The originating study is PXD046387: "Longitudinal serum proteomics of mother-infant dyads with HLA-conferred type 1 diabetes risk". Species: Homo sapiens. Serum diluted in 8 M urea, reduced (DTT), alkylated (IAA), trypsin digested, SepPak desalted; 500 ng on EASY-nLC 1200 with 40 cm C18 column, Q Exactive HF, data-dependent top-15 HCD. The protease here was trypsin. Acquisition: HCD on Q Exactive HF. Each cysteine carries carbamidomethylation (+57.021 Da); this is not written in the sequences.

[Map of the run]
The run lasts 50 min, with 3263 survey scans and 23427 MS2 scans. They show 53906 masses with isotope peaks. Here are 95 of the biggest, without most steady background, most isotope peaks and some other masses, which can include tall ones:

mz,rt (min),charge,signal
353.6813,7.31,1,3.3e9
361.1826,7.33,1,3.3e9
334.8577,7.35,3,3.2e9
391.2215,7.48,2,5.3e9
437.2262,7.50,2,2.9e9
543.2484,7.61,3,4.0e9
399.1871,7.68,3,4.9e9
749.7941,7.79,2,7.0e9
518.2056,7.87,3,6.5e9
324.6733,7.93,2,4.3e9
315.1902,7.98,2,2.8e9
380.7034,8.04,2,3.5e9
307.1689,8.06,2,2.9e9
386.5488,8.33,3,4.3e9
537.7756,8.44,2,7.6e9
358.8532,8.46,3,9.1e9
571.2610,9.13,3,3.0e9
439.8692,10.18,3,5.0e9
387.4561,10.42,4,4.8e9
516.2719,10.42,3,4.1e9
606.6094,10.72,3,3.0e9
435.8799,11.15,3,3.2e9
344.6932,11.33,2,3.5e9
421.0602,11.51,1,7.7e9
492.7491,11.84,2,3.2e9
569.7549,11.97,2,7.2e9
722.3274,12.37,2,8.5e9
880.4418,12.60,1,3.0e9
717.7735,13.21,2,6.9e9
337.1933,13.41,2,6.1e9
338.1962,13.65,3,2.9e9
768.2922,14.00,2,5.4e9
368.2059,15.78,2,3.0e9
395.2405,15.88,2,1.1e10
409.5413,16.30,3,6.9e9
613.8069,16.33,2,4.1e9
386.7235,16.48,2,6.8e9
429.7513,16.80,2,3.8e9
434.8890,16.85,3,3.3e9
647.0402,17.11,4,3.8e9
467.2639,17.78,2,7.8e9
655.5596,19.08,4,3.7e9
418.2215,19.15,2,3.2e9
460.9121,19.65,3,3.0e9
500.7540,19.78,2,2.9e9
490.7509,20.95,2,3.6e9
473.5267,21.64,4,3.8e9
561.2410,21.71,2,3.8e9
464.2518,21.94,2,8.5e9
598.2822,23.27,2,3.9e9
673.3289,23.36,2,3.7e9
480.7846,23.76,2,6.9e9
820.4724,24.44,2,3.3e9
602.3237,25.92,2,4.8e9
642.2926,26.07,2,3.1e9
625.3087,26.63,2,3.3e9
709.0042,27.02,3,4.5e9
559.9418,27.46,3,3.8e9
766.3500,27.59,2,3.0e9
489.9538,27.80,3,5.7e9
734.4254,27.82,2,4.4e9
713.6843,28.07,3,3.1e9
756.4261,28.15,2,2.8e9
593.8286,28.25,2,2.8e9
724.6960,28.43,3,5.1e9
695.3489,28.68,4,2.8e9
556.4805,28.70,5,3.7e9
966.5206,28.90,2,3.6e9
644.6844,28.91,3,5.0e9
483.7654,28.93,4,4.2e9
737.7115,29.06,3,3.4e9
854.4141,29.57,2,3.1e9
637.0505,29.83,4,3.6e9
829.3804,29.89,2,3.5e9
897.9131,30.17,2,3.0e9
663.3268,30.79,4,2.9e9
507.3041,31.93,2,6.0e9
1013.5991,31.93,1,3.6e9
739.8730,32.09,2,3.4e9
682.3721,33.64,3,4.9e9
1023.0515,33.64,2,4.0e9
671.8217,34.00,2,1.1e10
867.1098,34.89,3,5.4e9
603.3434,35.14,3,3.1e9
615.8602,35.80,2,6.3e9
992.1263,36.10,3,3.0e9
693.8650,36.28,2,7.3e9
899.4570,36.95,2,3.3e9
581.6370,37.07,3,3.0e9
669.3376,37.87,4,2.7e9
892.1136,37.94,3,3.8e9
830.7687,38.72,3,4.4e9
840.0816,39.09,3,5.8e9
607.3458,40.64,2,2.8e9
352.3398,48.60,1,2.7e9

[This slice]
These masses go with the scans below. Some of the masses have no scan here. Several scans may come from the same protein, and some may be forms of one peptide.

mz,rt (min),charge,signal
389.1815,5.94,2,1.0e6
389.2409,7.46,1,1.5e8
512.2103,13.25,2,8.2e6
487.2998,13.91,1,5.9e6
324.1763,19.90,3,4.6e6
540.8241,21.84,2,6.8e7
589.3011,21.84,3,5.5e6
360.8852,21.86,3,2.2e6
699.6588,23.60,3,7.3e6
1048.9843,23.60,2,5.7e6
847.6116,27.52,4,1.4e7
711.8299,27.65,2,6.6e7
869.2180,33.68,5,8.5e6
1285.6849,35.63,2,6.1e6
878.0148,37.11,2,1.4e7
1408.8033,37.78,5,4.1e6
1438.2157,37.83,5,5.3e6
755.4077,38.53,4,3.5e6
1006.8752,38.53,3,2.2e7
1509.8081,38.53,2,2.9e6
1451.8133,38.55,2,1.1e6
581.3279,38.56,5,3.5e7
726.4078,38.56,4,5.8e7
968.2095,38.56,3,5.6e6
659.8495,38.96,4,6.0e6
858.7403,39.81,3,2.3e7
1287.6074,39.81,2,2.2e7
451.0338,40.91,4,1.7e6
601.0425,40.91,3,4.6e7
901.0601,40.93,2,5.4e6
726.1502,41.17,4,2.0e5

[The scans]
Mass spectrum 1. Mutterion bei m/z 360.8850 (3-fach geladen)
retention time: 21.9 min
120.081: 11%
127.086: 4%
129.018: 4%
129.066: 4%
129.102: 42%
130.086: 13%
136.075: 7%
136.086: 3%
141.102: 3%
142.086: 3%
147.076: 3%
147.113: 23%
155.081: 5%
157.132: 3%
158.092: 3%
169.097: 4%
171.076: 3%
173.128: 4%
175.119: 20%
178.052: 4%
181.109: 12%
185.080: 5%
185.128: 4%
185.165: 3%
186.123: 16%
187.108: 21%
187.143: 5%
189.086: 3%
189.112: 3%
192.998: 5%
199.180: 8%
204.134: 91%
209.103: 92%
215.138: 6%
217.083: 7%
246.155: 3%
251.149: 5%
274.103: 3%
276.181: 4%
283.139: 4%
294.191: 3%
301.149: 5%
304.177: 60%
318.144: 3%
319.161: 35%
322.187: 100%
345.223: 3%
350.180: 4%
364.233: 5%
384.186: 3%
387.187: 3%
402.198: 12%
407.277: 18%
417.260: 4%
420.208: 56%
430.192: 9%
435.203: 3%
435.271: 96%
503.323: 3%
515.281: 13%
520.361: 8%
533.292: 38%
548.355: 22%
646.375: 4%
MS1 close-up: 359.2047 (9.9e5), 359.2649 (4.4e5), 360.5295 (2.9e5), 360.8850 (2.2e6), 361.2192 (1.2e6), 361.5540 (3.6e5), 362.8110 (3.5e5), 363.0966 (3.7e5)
Peptide candidates:
* HAIILLTDGK: 0.99
Source protein: Complement C2 (C2, P06681)
Fragment matches:
129.10  y1-H2O
130.09  y1-NH3
147.11  y1
157.13  int(AI-CO)
181.11  a2
185.13  int(AI)
186.12  y2-H2O
187.11  y2-NH3
187.14  int(LT-CO)
189.09  int(TD-CO)
204.13  y2
209.10  b2
215.14  int(LT)
217.08  int(TD)
274.10  int(TDG)
294.19  a3
301.15  y3-H2O
304.18  b3-H2O
319.16  y3
322.19  b3
387.19  int(LTDG)
402.20  y4-H2O
407.28  a4
417.26  b4-H2O
420.21  y4
435.27  b4
515.28  y5-H2O
520.36  a5
533.29  y5
548.36  b5
646.38  y6

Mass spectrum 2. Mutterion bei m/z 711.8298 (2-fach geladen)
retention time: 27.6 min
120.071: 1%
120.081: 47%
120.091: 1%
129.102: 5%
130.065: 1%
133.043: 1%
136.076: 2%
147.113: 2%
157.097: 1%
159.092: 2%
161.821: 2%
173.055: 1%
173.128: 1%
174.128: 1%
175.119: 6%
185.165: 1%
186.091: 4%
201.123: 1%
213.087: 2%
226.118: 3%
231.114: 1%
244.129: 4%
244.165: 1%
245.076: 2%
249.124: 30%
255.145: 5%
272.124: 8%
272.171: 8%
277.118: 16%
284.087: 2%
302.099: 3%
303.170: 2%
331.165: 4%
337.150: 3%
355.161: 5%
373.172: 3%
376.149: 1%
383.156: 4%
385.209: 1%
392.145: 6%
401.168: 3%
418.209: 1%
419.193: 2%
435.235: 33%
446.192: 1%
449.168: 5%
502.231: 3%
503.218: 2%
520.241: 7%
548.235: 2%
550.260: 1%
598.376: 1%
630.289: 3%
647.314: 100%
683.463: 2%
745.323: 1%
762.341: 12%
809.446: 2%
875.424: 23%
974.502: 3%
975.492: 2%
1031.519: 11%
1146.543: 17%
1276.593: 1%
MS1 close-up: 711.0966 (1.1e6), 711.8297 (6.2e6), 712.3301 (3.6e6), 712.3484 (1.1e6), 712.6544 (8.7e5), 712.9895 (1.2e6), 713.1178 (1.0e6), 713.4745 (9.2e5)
Peptide candidates:
* FEDGVLDPDYPR: 0.99
Source protein: Vitronectin (VTN, P04004)
Fragment matches:
120.08  imm F
129.10  int(GV-CO)
136.08  imm Y
157.10  int(GV)
173.06  int(DG)
175.12  y1
213.09  int(DP)
245.08  int(ED)
249.12  a2
255.15  y2-NH3
272.12  int(DGV)
272.17  y2
277.12  b2
284.09  int(EDG-H2O)
302.10  int(EDG)
376.15  int(PDY)
385.21  int(DGVL)
392.15  b3
401.17  int(EDGV)
418.21  y3-NH3
435.24  y3
449.17  b4
520.24  a5
548.24  b5
550.26  y4
630.29  y5-NH3
647.31  y5
762.34  y6
875.42  y7
974.50  y8
1031.52  y9
1146.54  y10

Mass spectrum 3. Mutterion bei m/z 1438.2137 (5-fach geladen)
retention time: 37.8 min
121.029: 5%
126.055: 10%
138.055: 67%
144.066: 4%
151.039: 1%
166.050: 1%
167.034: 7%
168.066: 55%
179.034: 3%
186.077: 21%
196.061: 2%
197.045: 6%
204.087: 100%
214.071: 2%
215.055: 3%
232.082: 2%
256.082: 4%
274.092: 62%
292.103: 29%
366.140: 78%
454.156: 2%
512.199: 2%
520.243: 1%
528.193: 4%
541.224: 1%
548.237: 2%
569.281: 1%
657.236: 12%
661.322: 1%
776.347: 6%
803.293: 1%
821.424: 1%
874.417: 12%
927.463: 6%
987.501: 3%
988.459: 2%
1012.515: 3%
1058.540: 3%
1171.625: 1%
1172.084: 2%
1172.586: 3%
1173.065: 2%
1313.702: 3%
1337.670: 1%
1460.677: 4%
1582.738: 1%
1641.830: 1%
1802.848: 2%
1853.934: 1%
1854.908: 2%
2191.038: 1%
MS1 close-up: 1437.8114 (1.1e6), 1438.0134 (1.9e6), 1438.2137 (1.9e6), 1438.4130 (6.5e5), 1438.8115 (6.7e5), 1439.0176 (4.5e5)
Peptide candidates: no peptide assigned

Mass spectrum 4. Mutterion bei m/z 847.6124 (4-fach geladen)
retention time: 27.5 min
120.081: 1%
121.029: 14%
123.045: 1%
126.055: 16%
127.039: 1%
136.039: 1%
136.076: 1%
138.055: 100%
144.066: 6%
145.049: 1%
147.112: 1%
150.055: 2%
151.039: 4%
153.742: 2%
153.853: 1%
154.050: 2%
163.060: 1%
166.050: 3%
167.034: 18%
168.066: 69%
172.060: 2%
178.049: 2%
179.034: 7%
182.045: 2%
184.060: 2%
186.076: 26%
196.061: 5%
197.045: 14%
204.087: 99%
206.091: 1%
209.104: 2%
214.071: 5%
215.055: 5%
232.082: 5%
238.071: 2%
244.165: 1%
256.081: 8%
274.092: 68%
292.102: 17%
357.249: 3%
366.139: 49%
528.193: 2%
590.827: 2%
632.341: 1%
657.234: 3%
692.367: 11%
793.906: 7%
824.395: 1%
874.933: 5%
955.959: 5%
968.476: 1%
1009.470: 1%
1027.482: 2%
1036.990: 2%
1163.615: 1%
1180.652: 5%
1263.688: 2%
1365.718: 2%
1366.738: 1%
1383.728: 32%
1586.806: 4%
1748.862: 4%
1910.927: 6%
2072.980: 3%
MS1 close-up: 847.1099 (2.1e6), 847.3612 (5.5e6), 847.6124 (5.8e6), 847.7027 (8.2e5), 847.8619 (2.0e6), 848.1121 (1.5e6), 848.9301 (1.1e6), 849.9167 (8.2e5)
Peptide candidates:
* HAN[+2204.7724]WTLTPLK via the M+2 peak: 0.90
Source protein: Serum paraoxonase/arylesterase 1 (PON1, P27169)
Fragment matches:
138.06  HexNAc fragment
144.07  HexNAc fragment
147.11  y1
168.07  HexNAc-2H2O
186.08  HexNAc-H2O
204.09  HexNAc
209.10  b2
274.09  NeuAc-H2O
292.10  NeuAc
357.25  y3
366.14  HexHexNAc
528.19  Hex2HexNAc
590.83  Y0^2+
657.23  HexHexNAcNeuAc
692.37  Y1^2+
793.91  Y2^2+
824.40  b7
874.93  Y3^2+
955.96  Y4^2+
1036.99  Y5^2+
1180.65  Y0
1383.73  Y1
1586.81  Y2
1748.86  Y3
1910.93  Y4
2072.98  Y5

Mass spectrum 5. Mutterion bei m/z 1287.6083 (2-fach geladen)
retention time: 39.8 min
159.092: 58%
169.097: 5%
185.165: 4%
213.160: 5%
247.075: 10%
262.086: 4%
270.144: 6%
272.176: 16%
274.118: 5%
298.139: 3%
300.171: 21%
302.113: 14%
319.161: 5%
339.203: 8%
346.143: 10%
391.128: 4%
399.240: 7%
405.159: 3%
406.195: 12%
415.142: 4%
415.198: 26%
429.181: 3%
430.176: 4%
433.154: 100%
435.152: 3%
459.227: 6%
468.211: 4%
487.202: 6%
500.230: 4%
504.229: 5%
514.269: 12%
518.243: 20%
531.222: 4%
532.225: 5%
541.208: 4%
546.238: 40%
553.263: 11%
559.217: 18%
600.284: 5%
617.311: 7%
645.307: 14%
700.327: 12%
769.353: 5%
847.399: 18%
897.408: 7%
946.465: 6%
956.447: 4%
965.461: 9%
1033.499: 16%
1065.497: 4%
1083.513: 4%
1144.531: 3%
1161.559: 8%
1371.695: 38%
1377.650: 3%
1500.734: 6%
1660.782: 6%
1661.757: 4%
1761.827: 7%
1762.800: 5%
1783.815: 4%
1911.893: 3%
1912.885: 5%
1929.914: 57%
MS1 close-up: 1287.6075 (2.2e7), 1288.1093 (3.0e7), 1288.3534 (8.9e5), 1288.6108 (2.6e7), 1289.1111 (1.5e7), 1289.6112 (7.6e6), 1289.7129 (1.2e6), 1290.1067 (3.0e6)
Peptide candidates:
* MDWLVPATCEPIQSVFFFSGDK: 0.99
Source protein: Vitronectin (VTN, P04004)
Fragment matches:
159.09  imm W
169.10  int(PA)
185.17  int(LV-CO)
213.16  int(LV)
247.08  b2
262.09  int(TC)
270.14  int(PAT)
272.18  int(WL-CO)
274.12  int(DW-CO)
300.17  int(WL)
302.11  int(DW)
319.16  y3
339.20  int(PIQ)
391.13  int(TCE)
399.24  int(WLV)
405.16  a3
406.20  y4
415.14  b3-H2O
415.20  int(DWL)
430.18  int(PATC)
433.15  b3
514.27  int(DWLV)
518.24  a4
546.24  b4
553.26  y5
559.22  int(PATCE)
617.31  a5
645.31  b5
700.33  y6
847.40  y7
946.47  y8
956.45  y17-H2O^2+
965.46  y17^2+
1033.50  y9
1144.53  y10-NH3
1161.56  y10
1371.70  y12
1500.73  y13
1660.78  y14
1761.83  y15
1911.89  y17-H2O
1912.89  y17-NH3
1929.91  y17

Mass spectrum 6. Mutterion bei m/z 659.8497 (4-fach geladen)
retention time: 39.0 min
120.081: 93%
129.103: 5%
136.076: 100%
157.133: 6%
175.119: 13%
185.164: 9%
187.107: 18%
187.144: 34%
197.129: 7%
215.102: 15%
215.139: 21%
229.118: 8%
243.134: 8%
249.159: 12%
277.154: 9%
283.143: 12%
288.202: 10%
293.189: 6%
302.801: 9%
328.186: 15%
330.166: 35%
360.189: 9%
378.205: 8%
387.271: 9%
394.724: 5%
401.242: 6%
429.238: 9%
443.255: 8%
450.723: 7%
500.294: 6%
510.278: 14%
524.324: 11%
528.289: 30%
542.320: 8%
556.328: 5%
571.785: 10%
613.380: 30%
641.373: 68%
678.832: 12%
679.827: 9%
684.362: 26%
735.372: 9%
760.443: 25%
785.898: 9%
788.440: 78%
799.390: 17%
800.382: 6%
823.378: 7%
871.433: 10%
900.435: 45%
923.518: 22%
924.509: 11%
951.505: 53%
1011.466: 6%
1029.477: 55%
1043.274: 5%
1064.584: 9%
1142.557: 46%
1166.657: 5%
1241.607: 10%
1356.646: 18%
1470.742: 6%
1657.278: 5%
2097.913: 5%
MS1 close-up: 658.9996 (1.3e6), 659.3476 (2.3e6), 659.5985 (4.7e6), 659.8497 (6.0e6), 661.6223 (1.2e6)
Peptide candidates:
* RGGLGSLFYLTLDVLETDCHVLR via the M+2 peak: 0.99
Source protein: Fetuin-B (FETUB, Q9UGM5)
Fragment matches:
120.08  imm F
136.08  imm Y
175.12  y1
187.11  int(DV-CO)
187.14  int(LT-CO)
197.13  int(LT-H2O)
215.10  int(DV)
215.14  int(LT)
229.12  int(LD)
243.13  int(LE)
249.16  int(YL-CO)
277.15  int(YL)
288.20  y2
328.19  int(LDV)
330.17  int(TLD)
360.19  int(YLT-H2O)
378.21  int(YLT)
387.27  y3
394.72  b8^2+
450.72  y7^2+
500.29  a6
510.28  b6-H2O
524.32  y4
528.29  b6
571.79  y9^2+
613.38  a7
641.37  b7
678.83  y11^2+
684.36  y5
735.37  y12^2+
760.44  a8
785.90  y13^2+
788.44  b8
799.39  y6
900.44  y7
951.51  b9
1011.47  y8-H2O
1029.48  y8
1064.58  b10
1142.56  y9
1356.65  y11

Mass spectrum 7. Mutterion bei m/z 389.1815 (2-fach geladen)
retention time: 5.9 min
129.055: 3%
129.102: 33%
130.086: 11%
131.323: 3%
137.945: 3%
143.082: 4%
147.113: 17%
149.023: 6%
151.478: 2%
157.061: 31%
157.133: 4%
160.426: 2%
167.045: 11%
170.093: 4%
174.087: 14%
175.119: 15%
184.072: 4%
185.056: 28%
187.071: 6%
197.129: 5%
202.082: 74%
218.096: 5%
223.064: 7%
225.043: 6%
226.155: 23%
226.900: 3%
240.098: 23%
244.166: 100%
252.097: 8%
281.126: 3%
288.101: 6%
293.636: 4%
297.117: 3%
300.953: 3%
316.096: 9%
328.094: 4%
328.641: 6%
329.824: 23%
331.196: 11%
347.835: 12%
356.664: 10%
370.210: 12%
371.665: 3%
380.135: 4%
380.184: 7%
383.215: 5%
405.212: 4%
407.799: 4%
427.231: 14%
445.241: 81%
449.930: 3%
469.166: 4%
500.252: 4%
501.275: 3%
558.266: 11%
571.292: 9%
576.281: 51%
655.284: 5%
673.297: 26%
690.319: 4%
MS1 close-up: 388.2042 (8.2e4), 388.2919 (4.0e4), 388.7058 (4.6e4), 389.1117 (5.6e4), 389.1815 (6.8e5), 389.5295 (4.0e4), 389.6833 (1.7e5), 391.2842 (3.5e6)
Peptide candidates:
* SNMGGSPK: 0.99
Source protein: Complement C2 (C2, P06681)
Fragment matches:
129.10  y1-H2O
130.09  y1-NH3
147.11  y1
174.09  a2
184.07  b2-H2O
185.06  b2-NH3
202.08  b2
226.16  y2-H2O
244.17  y2
316.10  b3-NH3
331.20  y3
370.21  y4-H2O
427.23  y5-H2O
445.24  y5
558.27  y6-H2O
576.28  y6
673.30  y7-NH3
690.32  y7

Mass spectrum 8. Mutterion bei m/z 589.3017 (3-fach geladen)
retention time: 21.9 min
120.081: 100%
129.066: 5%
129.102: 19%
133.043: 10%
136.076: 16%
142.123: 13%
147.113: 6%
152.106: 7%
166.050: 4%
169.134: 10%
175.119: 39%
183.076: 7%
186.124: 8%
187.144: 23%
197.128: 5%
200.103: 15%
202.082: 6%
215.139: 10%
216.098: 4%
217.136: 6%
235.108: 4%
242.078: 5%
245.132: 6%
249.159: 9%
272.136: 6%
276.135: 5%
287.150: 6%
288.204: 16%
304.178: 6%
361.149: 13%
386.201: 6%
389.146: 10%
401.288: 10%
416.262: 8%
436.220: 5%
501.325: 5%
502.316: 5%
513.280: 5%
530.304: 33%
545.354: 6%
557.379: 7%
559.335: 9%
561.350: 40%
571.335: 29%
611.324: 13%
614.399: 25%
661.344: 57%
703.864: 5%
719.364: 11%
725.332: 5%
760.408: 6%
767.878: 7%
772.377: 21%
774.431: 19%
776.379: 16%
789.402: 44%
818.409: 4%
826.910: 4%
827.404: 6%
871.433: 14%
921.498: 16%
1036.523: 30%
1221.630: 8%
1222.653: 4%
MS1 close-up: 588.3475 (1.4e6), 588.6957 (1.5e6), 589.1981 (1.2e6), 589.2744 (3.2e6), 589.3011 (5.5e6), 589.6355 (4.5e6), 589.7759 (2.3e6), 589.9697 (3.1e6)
Peptide candidates:
* LTNSEGKDFCGGVIIR: 0.99
Source protein: Vitamin K-dependent protein Z (PROZ, P22891)
Fragment matches:
120.08  imm F
133.04  imm C(cam)
175.12  y1
186.12  int(GK)
187.14  a2
197.13  b2-H2O
202.08  int(NS)
215.14  b2
216.10  int(TN)
288.20  y2
401.29  y3
557.38  y5
611.32  y11^2+
614.40  y6
719.36  y13^2+
767.88  y14-NH3^2+
774.43  y7
776.38  y14^2+
826.91  y15^2+
921.50  y8
1036.52  y9
1221.63  y11

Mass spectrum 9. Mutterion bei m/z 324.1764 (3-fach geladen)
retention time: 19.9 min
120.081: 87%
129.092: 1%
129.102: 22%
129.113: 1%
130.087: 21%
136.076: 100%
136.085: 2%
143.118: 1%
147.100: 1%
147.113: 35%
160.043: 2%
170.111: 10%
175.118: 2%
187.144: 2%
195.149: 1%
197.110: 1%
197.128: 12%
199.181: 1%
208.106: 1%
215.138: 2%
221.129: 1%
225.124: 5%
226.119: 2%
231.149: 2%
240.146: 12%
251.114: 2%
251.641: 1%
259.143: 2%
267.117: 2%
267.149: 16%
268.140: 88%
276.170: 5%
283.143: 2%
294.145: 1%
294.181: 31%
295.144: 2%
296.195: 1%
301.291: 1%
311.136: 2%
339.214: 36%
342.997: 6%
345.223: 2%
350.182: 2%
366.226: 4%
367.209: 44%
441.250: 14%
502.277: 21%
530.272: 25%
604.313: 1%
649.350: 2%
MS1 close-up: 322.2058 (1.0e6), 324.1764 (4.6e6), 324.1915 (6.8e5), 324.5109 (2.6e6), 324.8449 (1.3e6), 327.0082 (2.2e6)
Peptide candidates:
* [-18.0106]-ERVYFFK: 0.50
Source protein: Vitronectin (VTN, P04004), if the peptide is right
Fragment matches:
120.08  imm F
129.10  y1-H2O
129.11  imm R
130.09  y1-NH3
136.08  imm Y
147.11  y1
221.13  y3^2+
240.15  a2
251.11  b2-NH3
267.15  int(FF-CO)
268.14  b2
276.17  y2-H2O
294.15  y4-NH3^2+
294.18  y2
295.14  int(FF)
339.21  a3
350.18  b3-NH3
367.21  b3
441.25  y3
502.28  a4
530.27  b4
604.31  y4

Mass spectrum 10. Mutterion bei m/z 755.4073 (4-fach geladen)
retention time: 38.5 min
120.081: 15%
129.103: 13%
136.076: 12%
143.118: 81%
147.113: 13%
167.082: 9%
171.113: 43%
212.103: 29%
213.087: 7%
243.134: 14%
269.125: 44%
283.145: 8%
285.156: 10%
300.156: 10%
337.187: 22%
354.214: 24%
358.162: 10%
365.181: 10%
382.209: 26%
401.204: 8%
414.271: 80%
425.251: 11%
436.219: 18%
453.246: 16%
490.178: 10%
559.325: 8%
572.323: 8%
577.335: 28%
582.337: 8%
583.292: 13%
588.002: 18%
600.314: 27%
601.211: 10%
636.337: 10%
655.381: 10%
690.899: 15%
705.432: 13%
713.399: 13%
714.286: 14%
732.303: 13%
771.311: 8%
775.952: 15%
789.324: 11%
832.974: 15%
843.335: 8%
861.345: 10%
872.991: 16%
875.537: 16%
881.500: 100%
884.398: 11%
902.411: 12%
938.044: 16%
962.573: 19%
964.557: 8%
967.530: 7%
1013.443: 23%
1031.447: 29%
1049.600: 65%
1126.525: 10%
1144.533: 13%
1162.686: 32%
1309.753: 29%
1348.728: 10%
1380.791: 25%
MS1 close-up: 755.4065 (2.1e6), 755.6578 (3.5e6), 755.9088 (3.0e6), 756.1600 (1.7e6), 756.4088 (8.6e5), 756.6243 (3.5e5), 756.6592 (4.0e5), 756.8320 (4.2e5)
Peptide candidates:
* GIETGSEDLEILPNGLAFISSGLKYPGIK: 0.99
Source protein: Serum paraoxonase/arylesterase 1 (PON1, P27169)
Fragment matches:
120.08  imm F
129.10  y1-H2O
136.08  imm Y
143.12  a2
147.11  y1
171.11  b2
212.10  int(PN)
243.13  int(IE)
269.13  int(PNG)
285.16  int(NGL)
300.16  b3
358.16  int(EDL)
382.21  int(LPNG)
401.20  b4
414.27  y4
453.25  int(PNGLA)
577.34  y5
588.00  y17^3+
600.31  int(PNGLAF)
655.38  y12^2+
690.90  y13^2+
705.43  y6
771.31  b8-H2O
775.95  y15^2+
789.32  b8
832.97  y16^2+
872.99  y17-NH3^2+
875.54  y8
881.50  y17^2+
884.40  b9-H2O
902.41  b9
938.04  y18^2+
962.57  y9
1013.44  b10-H2O
1031.45  b10
1049.60  y10
1126.53  b11-H2O
1144.53  b11
1162.69  y11
1309.75  y12
1380.79  y13

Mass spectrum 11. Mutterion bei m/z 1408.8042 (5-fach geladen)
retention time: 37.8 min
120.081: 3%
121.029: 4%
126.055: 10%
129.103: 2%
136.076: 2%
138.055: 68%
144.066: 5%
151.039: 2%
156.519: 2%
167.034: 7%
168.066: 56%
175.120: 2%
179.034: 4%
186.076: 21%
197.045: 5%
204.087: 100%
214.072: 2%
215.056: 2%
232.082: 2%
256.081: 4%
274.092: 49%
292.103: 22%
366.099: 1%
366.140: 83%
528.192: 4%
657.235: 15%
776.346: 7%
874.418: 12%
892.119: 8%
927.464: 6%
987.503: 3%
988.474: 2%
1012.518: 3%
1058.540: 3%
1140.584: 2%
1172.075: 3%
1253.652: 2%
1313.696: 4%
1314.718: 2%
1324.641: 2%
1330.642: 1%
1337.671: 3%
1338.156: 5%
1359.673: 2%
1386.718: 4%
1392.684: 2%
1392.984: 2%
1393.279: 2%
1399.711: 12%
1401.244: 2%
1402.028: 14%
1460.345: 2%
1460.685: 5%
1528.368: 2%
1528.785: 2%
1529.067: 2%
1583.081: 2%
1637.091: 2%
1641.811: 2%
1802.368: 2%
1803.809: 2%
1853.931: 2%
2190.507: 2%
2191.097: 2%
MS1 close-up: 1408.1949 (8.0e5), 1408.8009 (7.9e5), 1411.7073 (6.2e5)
Peptide candidates: no reliable match

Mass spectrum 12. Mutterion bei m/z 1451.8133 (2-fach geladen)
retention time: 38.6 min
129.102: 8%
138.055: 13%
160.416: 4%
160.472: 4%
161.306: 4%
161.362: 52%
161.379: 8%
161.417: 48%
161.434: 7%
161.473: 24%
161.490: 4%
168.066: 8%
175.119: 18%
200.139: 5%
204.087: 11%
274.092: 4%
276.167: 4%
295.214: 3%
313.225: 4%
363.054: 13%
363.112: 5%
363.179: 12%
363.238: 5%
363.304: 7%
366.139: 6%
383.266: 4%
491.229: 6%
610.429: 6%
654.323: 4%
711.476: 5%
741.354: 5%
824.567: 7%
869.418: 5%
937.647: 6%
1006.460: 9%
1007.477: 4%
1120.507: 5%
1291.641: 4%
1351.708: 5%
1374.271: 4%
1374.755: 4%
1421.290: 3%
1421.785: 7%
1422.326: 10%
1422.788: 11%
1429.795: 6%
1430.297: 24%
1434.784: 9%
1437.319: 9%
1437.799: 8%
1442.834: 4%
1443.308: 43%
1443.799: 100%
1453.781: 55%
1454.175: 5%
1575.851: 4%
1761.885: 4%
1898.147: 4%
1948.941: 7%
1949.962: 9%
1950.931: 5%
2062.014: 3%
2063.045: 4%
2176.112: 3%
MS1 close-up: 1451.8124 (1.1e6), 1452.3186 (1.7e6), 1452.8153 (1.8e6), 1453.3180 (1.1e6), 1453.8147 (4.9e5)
Peptide candidates:
* AKLIALTLLGMGLALFRNHQSSYQTR: 0.99
Source protein: Serum paraoxonase/arylesterase 1 (PON1, P27169)
Fragment matches:
175.12  y1
200.14  b2
276.17  y2
295.21  b3-H2O
313.23  b3
610.43  b6
654.32  y5
711.48  b7
741.35  y6
824.57  b8
869.42  y7
937.65  b9
1006.46  y8
1120.51  y9
1443.31  p-NH3^2+
1443.80  p-NH3^2+ iso1
1948.94  y17-NH3
2062.01  y18-NH3

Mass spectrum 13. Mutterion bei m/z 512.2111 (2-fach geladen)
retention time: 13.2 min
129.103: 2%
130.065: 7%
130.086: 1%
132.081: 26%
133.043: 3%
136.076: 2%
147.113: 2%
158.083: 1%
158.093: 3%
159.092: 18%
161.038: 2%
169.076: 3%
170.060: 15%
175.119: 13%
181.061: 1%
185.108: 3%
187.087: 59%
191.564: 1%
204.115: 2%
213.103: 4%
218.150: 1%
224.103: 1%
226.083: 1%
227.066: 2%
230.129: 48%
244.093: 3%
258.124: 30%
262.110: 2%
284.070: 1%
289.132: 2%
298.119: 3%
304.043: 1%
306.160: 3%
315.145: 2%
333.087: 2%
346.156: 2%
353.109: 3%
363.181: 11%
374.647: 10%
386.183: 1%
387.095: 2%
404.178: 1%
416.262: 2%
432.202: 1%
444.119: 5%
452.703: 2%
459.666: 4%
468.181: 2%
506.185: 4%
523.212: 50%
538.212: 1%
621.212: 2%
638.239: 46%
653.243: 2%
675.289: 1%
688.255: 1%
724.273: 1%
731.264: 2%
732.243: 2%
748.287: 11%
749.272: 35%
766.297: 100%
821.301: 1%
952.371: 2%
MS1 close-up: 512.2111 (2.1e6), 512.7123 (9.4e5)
Peptide candidates:
* AWQDCGMR: 0.99
Source protein: Fetuin-B (FETUB, Q9UGM5)
Fragment matches:
133.04  imm C(cam)
158.09  y1-NH3
159.09  imm W
175.12  y1
230.13  a2
244.09  int(QD)
258.12  b2
262.11  y4^2+
289.13  y2-NH3
306.16  y2
315.15  int(WQ)
333.09  int(DCG)
346.16  y3-NH3
363.18  y3
374.65  y6-H2O^2+
386.18  b3
468.18  y7-NH3^2+
506.19  y4-NH3
523.21  y4
621.21  y5-NH3
638.24  y5
748.29  y6-H2O
749.27  y6-NH3
766.30  y6
952.37  y7

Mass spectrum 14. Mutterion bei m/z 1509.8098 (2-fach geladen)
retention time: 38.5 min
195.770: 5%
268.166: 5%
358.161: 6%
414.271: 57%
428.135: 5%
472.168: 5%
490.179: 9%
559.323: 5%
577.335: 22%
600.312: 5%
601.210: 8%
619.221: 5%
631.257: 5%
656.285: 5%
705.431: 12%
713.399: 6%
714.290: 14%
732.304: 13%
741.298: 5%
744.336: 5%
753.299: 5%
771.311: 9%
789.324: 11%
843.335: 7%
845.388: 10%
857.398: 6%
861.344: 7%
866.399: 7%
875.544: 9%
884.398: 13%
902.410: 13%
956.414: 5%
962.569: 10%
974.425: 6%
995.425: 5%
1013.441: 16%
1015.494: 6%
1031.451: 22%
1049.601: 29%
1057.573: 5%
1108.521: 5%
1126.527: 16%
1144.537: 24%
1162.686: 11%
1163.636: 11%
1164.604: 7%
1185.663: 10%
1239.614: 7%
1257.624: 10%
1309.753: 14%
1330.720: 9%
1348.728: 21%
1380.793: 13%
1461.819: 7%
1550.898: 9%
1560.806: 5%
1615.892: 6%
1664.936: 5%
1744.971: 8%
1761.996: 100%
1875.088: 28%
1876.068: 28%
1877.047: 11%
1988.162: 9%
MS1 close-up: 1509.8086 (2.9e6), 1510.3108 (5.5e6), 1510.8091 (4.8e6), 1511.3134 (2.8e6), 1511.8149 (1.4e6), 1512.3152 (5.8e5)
The same neutral mass as scan 10, at another charge and at about the same time. Shared peaks include that scan's y5, y6, y8, y9, y10, y11, y12 and y13.
Peptide candidates:
* GIETGSEDLEILPNGLAFISSGLKYPGIK: 0.99
Source protein: Serum paraoxonase/arylesterase 1 (PON1, P27169)
Fragment matches:
268.17  int(PGI)
358.16  int(EDL)
414.27  y4
577.34  y5
600.31  int(PNGLAF)
656.29  b7-H2O
705.43  y6
771.31  b8-H2O
789.32  b8
875.54  y8
884.40  b9-H2O
902.41  b9
962.57  y9
1013.44  b10-H2O
1031.45  b10
1049.60  y10
1126.53  b11-H2O
1144.54  b11
1162.69  y11
1239.61  b12-H2O
1257.62  b12
1309.75  y12
1380.79  y13
1550.90  y15
1664.94  y16
1744.97  y17-NH3
1762.00  y17
1875.09  y18
1988.16  y19

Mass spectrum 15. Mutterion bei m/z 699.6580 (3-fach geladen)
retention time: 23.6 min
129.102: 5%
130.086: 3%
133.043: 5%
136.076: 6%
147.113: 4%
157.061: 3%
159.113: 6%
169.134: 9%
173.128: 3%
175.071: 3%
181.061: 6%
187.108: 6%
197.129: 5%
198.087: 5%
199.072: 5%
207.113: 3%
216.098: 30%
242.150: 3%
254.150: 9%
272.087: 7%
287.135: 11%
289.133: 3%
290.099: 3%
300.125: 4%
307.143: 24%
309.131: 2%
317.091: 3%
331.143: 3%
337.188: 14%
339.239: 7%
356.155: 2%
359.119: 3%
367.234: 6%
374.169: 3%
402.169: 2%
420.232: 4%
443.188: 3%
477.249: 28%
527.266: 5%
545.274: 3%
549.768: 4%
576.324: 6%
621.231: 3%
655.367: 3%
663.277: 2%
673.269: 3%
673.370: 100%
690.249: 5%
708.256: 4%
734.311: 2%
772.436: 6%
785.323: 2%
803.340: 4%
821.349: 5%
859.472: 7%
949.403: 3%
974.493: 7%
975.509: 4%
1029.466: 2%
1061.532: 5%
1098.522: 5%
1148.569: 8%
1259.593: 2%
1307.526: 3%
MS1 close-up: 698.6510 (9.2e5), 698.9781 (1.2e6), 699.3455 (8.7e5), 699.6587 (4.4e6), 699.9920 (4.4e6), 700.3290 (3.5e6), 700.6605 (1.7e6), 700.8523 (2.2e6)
Peptide candidates:
* SQASSCSLQSSDSVPVGLCK: 0.99
Source protein: Fetuin-B (FETUB, Q9UGM5)
Fragment matches:
129.10  y1-H2O
130.09  y1-NH3
133.04  imm C(cam)
147.11  y1
157.06  int(SS-H2O)
159.11  int(SV-CO)
169.13  int(VP-CO)
175.07  int(SS)
187.11  int(SV)
197.13  int(VP)
198.09  b2-H2O
199.07  b2-NH3
216.10  b2
242.15  int(LQ)
254.15  int(PVG)
272.09  int(SSD-H2O)
287.14  b3
289.13  y2-H2O
290.10  int(SSD)
307.14  y2
331.14  int(GLC)
337.19  y6^2+
356.16  b4-H2O
367.23  int(PVGL)
374.17  b4
420.23  y3
443.19  b5-H2O
477.25  y4
527.27  int(PVGLC)
576.32  y5
621.23  b6
673.37  y6
690.25  b7-H2O
708.26  b7
772.44  y7
803.34  b8-H2O
821.35  b8
859.47  y8
949.40  b9
974.49  y9
1061.53  y10
1148.57  y11
1259.59  y12-NH3
1307.53  b13-H2O

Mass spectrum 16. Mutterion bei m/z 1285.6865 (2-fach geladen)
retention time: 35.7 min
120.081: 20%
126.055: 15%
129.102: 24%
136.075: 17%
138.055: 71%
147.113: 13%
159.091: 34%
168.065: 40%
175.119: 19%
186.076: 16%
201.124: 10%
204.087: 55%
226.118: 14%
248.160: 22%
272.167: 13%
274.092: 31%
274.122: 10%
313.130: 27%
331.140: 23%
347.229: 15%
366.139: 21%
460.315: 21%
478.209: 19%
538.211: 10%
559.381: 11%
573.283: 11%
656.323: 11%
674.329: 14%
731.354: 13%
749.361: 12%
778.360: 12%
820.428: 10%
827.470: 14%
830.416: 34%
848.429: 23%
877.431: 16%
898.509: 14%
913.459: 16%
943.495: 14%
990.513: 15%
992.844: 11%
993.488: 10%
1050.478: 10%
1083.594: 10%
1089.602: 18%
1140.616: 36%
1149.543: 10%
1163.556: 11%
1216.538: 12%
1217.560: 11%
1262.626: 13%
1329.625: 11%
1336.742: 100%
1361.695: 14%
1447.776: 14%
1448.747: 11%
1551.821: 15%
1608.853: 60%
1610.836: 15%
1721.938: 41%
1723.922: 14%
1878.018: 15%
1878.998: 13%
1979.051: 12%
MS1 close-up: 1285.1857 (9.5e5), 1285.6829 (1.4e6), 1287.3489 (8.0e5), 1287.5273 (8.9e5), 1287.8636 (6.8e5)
Peptide candidates:
* GSWFLTGVLGSQPVGGQAHMVLVTK via the M+1 peak: 0.99
Source protein: Vitamin K-dependent protein Z (PROZ, P22891)
Fragment matches:
120.08  imm F
129.10  y1-H2O
147.11  y1
159.09  imm W
201.12  int(VT)
226.12  int(QP)
248.16  y2
313.13  b3-H2O
331.14  b3
347.23  y3
460.32  y4
478.21  b4
559.38  y5
573.28  b5-H2O
674.33  b6-H2O
731.35  b7-H2O
749.36  b7
830.42  b8-H2O
848.43  b8
898.51  y8
943.50  b9-H2O
1083.59  y10
1140.62  y11
1336.74  y13
1447.78  y14-NH3
1551.82  y15
1608.85  y16
1721.94  y17
1878.02  y19
1979.05  y20

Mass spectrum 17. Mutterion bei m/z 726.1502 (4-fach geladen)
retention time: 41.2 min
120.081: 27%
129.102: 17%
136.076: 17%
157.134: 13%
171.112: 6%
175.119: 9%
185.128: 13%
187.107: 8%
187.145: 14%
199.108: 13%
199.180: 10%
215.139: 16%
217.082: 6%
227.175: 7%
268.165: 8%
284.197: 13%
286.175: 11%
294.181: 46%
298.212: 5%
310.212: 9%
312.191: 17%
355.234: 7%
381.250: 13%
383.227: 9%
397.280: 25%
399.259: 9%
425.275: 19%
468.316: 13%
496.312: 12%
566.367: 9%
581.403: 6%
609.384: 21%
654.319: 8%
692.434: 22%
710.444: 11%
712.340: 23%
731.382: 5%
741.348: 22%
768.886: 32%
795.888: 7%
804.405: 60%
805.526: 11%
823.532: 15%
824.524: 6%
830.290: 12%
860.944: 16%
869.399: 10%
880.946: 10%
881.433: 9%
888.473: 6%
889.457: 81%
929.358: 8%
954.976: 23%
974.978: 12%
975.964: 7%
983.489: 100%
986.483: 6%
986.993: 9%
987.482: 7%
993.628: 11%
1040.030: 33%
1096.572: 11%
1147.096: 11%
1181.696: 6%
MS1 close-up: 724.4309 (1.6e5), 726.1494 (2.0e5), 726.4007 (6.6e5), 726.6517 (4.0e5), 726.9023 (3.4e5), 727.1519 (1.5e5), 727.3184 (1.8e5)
Peptide candidates: no reliable match

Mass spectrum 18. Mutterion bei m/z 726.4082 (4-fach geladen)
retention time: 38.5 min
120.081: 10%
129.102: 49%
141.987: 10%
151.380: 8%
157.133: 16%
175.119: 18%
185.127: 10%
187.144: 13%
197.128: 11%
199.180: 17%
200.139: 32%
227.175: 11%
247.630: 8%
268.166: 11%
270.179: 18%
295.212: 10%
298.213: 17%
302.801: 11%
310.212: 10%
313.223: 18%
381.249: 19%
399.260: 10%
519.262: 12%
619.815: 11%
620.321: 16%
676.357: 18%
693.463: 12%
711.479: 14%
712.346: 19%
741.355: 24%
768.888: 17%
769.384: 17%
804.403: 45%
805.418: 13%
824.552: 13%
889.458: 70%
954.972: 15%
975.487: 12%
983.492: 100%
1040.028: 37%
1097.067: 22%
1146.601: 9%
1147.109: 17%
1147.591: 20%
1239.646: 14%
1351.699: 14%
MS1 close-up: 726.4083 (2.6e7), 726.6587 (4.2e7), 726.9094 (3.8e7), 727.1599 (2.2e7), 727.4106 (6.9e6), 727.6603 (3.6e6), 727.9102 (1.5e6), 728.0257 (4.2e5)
The same neutral mass as scan 12, in a different charge state and at about the same time. Shared peaks include that scan's b2, b3, b7, b8, y1 and y6.
Peptide candidates:
* AKLIALTLLGMGLALFRNHQSSYQTR: 0.99
Source protein: Serum paraoxonase/arylesterase 1 (PON1, P27169)
Fragment matches:
120.08  imm F
157.13  int(IA-CO)
175.12  y1
185.13  int(IA)
199.18  int(LI-CO)
200.14  b2
227.18  int(LI)
295.21  b3-H2O
298.21  int(LIA)
313.22  b3
399.26  int(IALT)
693.46  b7-H2O
711.48  b7
712.35  y11^2+
741.36  y6
768.89  y12^2+
769.38  y12^2+ iso1
804.40  y13^2+
824.55  b8
889.46  y15^2+
954.97  y16^2+
983.49  y17^2+
1040.03  y18^2+
1147.11  y20^2+

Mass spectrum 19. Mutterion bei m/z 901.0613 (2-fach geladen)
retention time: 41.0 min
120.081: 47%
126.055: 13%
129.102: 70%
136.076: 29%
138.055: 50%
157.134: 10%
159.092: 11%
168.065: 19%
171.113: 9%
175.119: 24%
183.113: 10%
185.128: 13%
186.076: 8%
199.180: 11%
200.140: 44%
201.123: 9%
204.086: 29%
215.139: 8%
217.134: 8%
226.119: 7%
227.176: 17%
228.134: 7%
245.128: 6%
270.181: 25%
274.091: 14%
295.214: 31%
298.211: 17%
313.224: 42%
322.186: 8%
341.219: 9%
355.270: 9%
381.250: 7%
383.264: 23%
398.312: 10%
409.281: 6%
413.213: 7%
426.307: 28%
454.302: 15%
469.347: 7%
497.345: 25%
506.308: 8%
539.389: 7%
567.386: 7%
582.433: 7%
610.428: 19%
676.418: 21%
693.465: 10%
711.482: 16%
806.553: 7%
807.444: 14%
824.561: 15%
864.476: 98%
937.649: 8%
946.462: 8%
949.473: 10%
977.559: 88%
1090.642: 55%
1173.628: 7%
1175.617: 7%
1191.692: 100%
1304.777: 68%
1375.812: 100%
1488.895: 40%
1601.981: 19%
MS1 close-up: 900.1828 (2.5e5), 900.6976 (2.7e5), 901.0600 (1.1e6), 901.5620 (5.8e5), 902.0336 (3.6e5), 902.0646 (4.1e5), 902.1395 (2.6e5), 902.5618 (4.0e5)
Compared with scan 18, this peptide measures about 1101.50 Da lighter. Shared peaks include scan 18's b2, b3, b7, b8 and y1.
Peptide candidates:
* AKLIALTLLGMGLALFR: 0.99
Source protein: Serum paraoxonase/arylesterase 1 (PON1, P27169)
Fragment matches:
120.08  imm F
157.13  int(IA-CO)
171.11  int(LG)
175.12  y1
183.11  b2-NH3
185.13  int(IA)
199.18  int(LI-CO)
200.14  b2
215.14  int(LT)
227.18  int(LI)
295.21  b3-H2O
298.21  int(LIA)
313.22  b3
322.19  y2
355.27  int(KLI)
398.31  a4
409.28  b4-NH3
426.31  b4
469.35  a5
497.35  b5
506.31  y4
582.43  a6
610.43  b6
676.42  y6
693.47  b7-H2O
711.48  b7
806.55  b8-H2O
824.56  b8
864.48  y8
937.65  b9
977.56  y9
1090.64  y10
1191.69  y11
1304.78  y12
1375.81  y13
1488.90  y14
1601.98  y15

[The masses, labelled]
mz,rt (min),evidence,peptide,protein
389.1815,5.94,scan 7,SNMGGSPK,C2
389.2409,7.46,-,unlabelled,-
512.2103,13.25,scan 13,AWQDCGMR,FETUB
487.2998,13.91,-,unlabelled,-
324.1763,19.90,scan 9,[-18.0106]-ERVYFFK (only a guess),"VTN, if the peptide is right"
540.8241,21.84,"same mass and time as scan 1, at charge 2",HAIILLTDGK,C2
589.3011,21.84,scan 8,LTNSEGKDFCGGVIIR,PROZ
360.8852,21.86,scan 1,HAIILLTDGK,C2
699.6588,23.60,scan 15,SQASSCSLQSSDSVPVGLCK,FETUB
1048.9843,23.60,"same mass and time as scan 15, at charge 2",SQASSCSLQSSDSVPVGLCK,FETUB
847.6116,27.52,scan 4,HAN[+2204.7724]WTLTPLK via the M+2 peak,PON1
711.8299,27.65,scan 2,FEDGVLDPDYPR,VTN
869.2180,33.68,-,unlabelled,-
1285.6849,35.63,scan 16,GSWFLTGVLGSQPVGGQAHMVLVTK via the M+1 peak,PROZ
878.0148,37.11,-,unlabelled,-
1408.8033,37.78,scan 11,unlabelled,-
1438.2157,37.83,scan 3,unlabelled,-
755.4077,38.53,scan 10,GIETGSEDLEILPNGLAFISSGLKYPGIK,PON1
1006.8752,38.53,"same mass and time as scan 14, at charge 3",GIETGSEDLEILPNGLAFISSGLKYPGIK,PON1
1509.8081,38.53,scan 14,GIETGSEDLEILPNGLAFISSGLKYPGIK,PON1
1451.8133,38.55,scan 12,AKLIALTLLGMGLALFRNHQSSYQTR,PON1
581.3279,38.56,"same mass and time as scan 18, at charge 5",AKLIALTLLGMGLALFRNHQSSYQTR,PON1
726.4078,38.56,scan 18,AKLIALTLLGMGLALFRNHQSSYQTR,PON1
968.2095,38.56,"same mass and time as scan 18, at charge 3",AKLIALTLLGMGLALFRNHQSSYQTR,PON1
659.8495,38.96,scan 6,RGGLGSLFYLTLDVLETDCHVLR via the M+2 peak,FETUB
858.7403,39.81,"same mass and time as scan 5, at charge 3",MDWLVPATCEPIQSVFFFSGDK,VTN
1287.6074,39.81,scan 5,MDWLVPATCEPIQSVFFFSGDK,VTN
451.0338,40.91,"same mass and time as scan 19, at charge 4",AKLIALTLLGMGLALFR,PON1
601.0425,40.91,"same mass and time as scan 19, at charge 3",AKLIALTLLGMGLALFR,PON1
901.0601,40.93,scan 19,AKLIALTLLGMGLALFR,PON1
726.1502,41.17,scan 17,unlabelled,-

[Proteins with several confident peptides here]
- Scans 1 and 7: 2 peptides of Complement C2 (C2, P06681). These scans cover residues 369-386 of its 752 residues.
- Scans 2 and 5: 2 peptides of Vitronectin (VTN, P04004). These scans cover residues 230-241 and 422-443 of its 478 residues. Scan 9 may belong here too.
- Scans 4, 10, 12, 14, 18 and 19: 4 peptides of Serum paraoxonase/arylesterase 1 (PON1, P27169). These scans cover residues 2-27, 47-75 and 251-260 of its 355 residues.
- Scans 6, 13 and 15: 3 peptides of Fetuin-B (FETUB, Q9UGM5). These scans cover residues 75-97, 100-107 and 219-238 of its 382 residues.
- Scans 8 and 16: 2 peptides of Vitamin K-dependent protein Z (PROZ, P22891). These scans cover residues 194-209 and 363-387 of its 400 residues.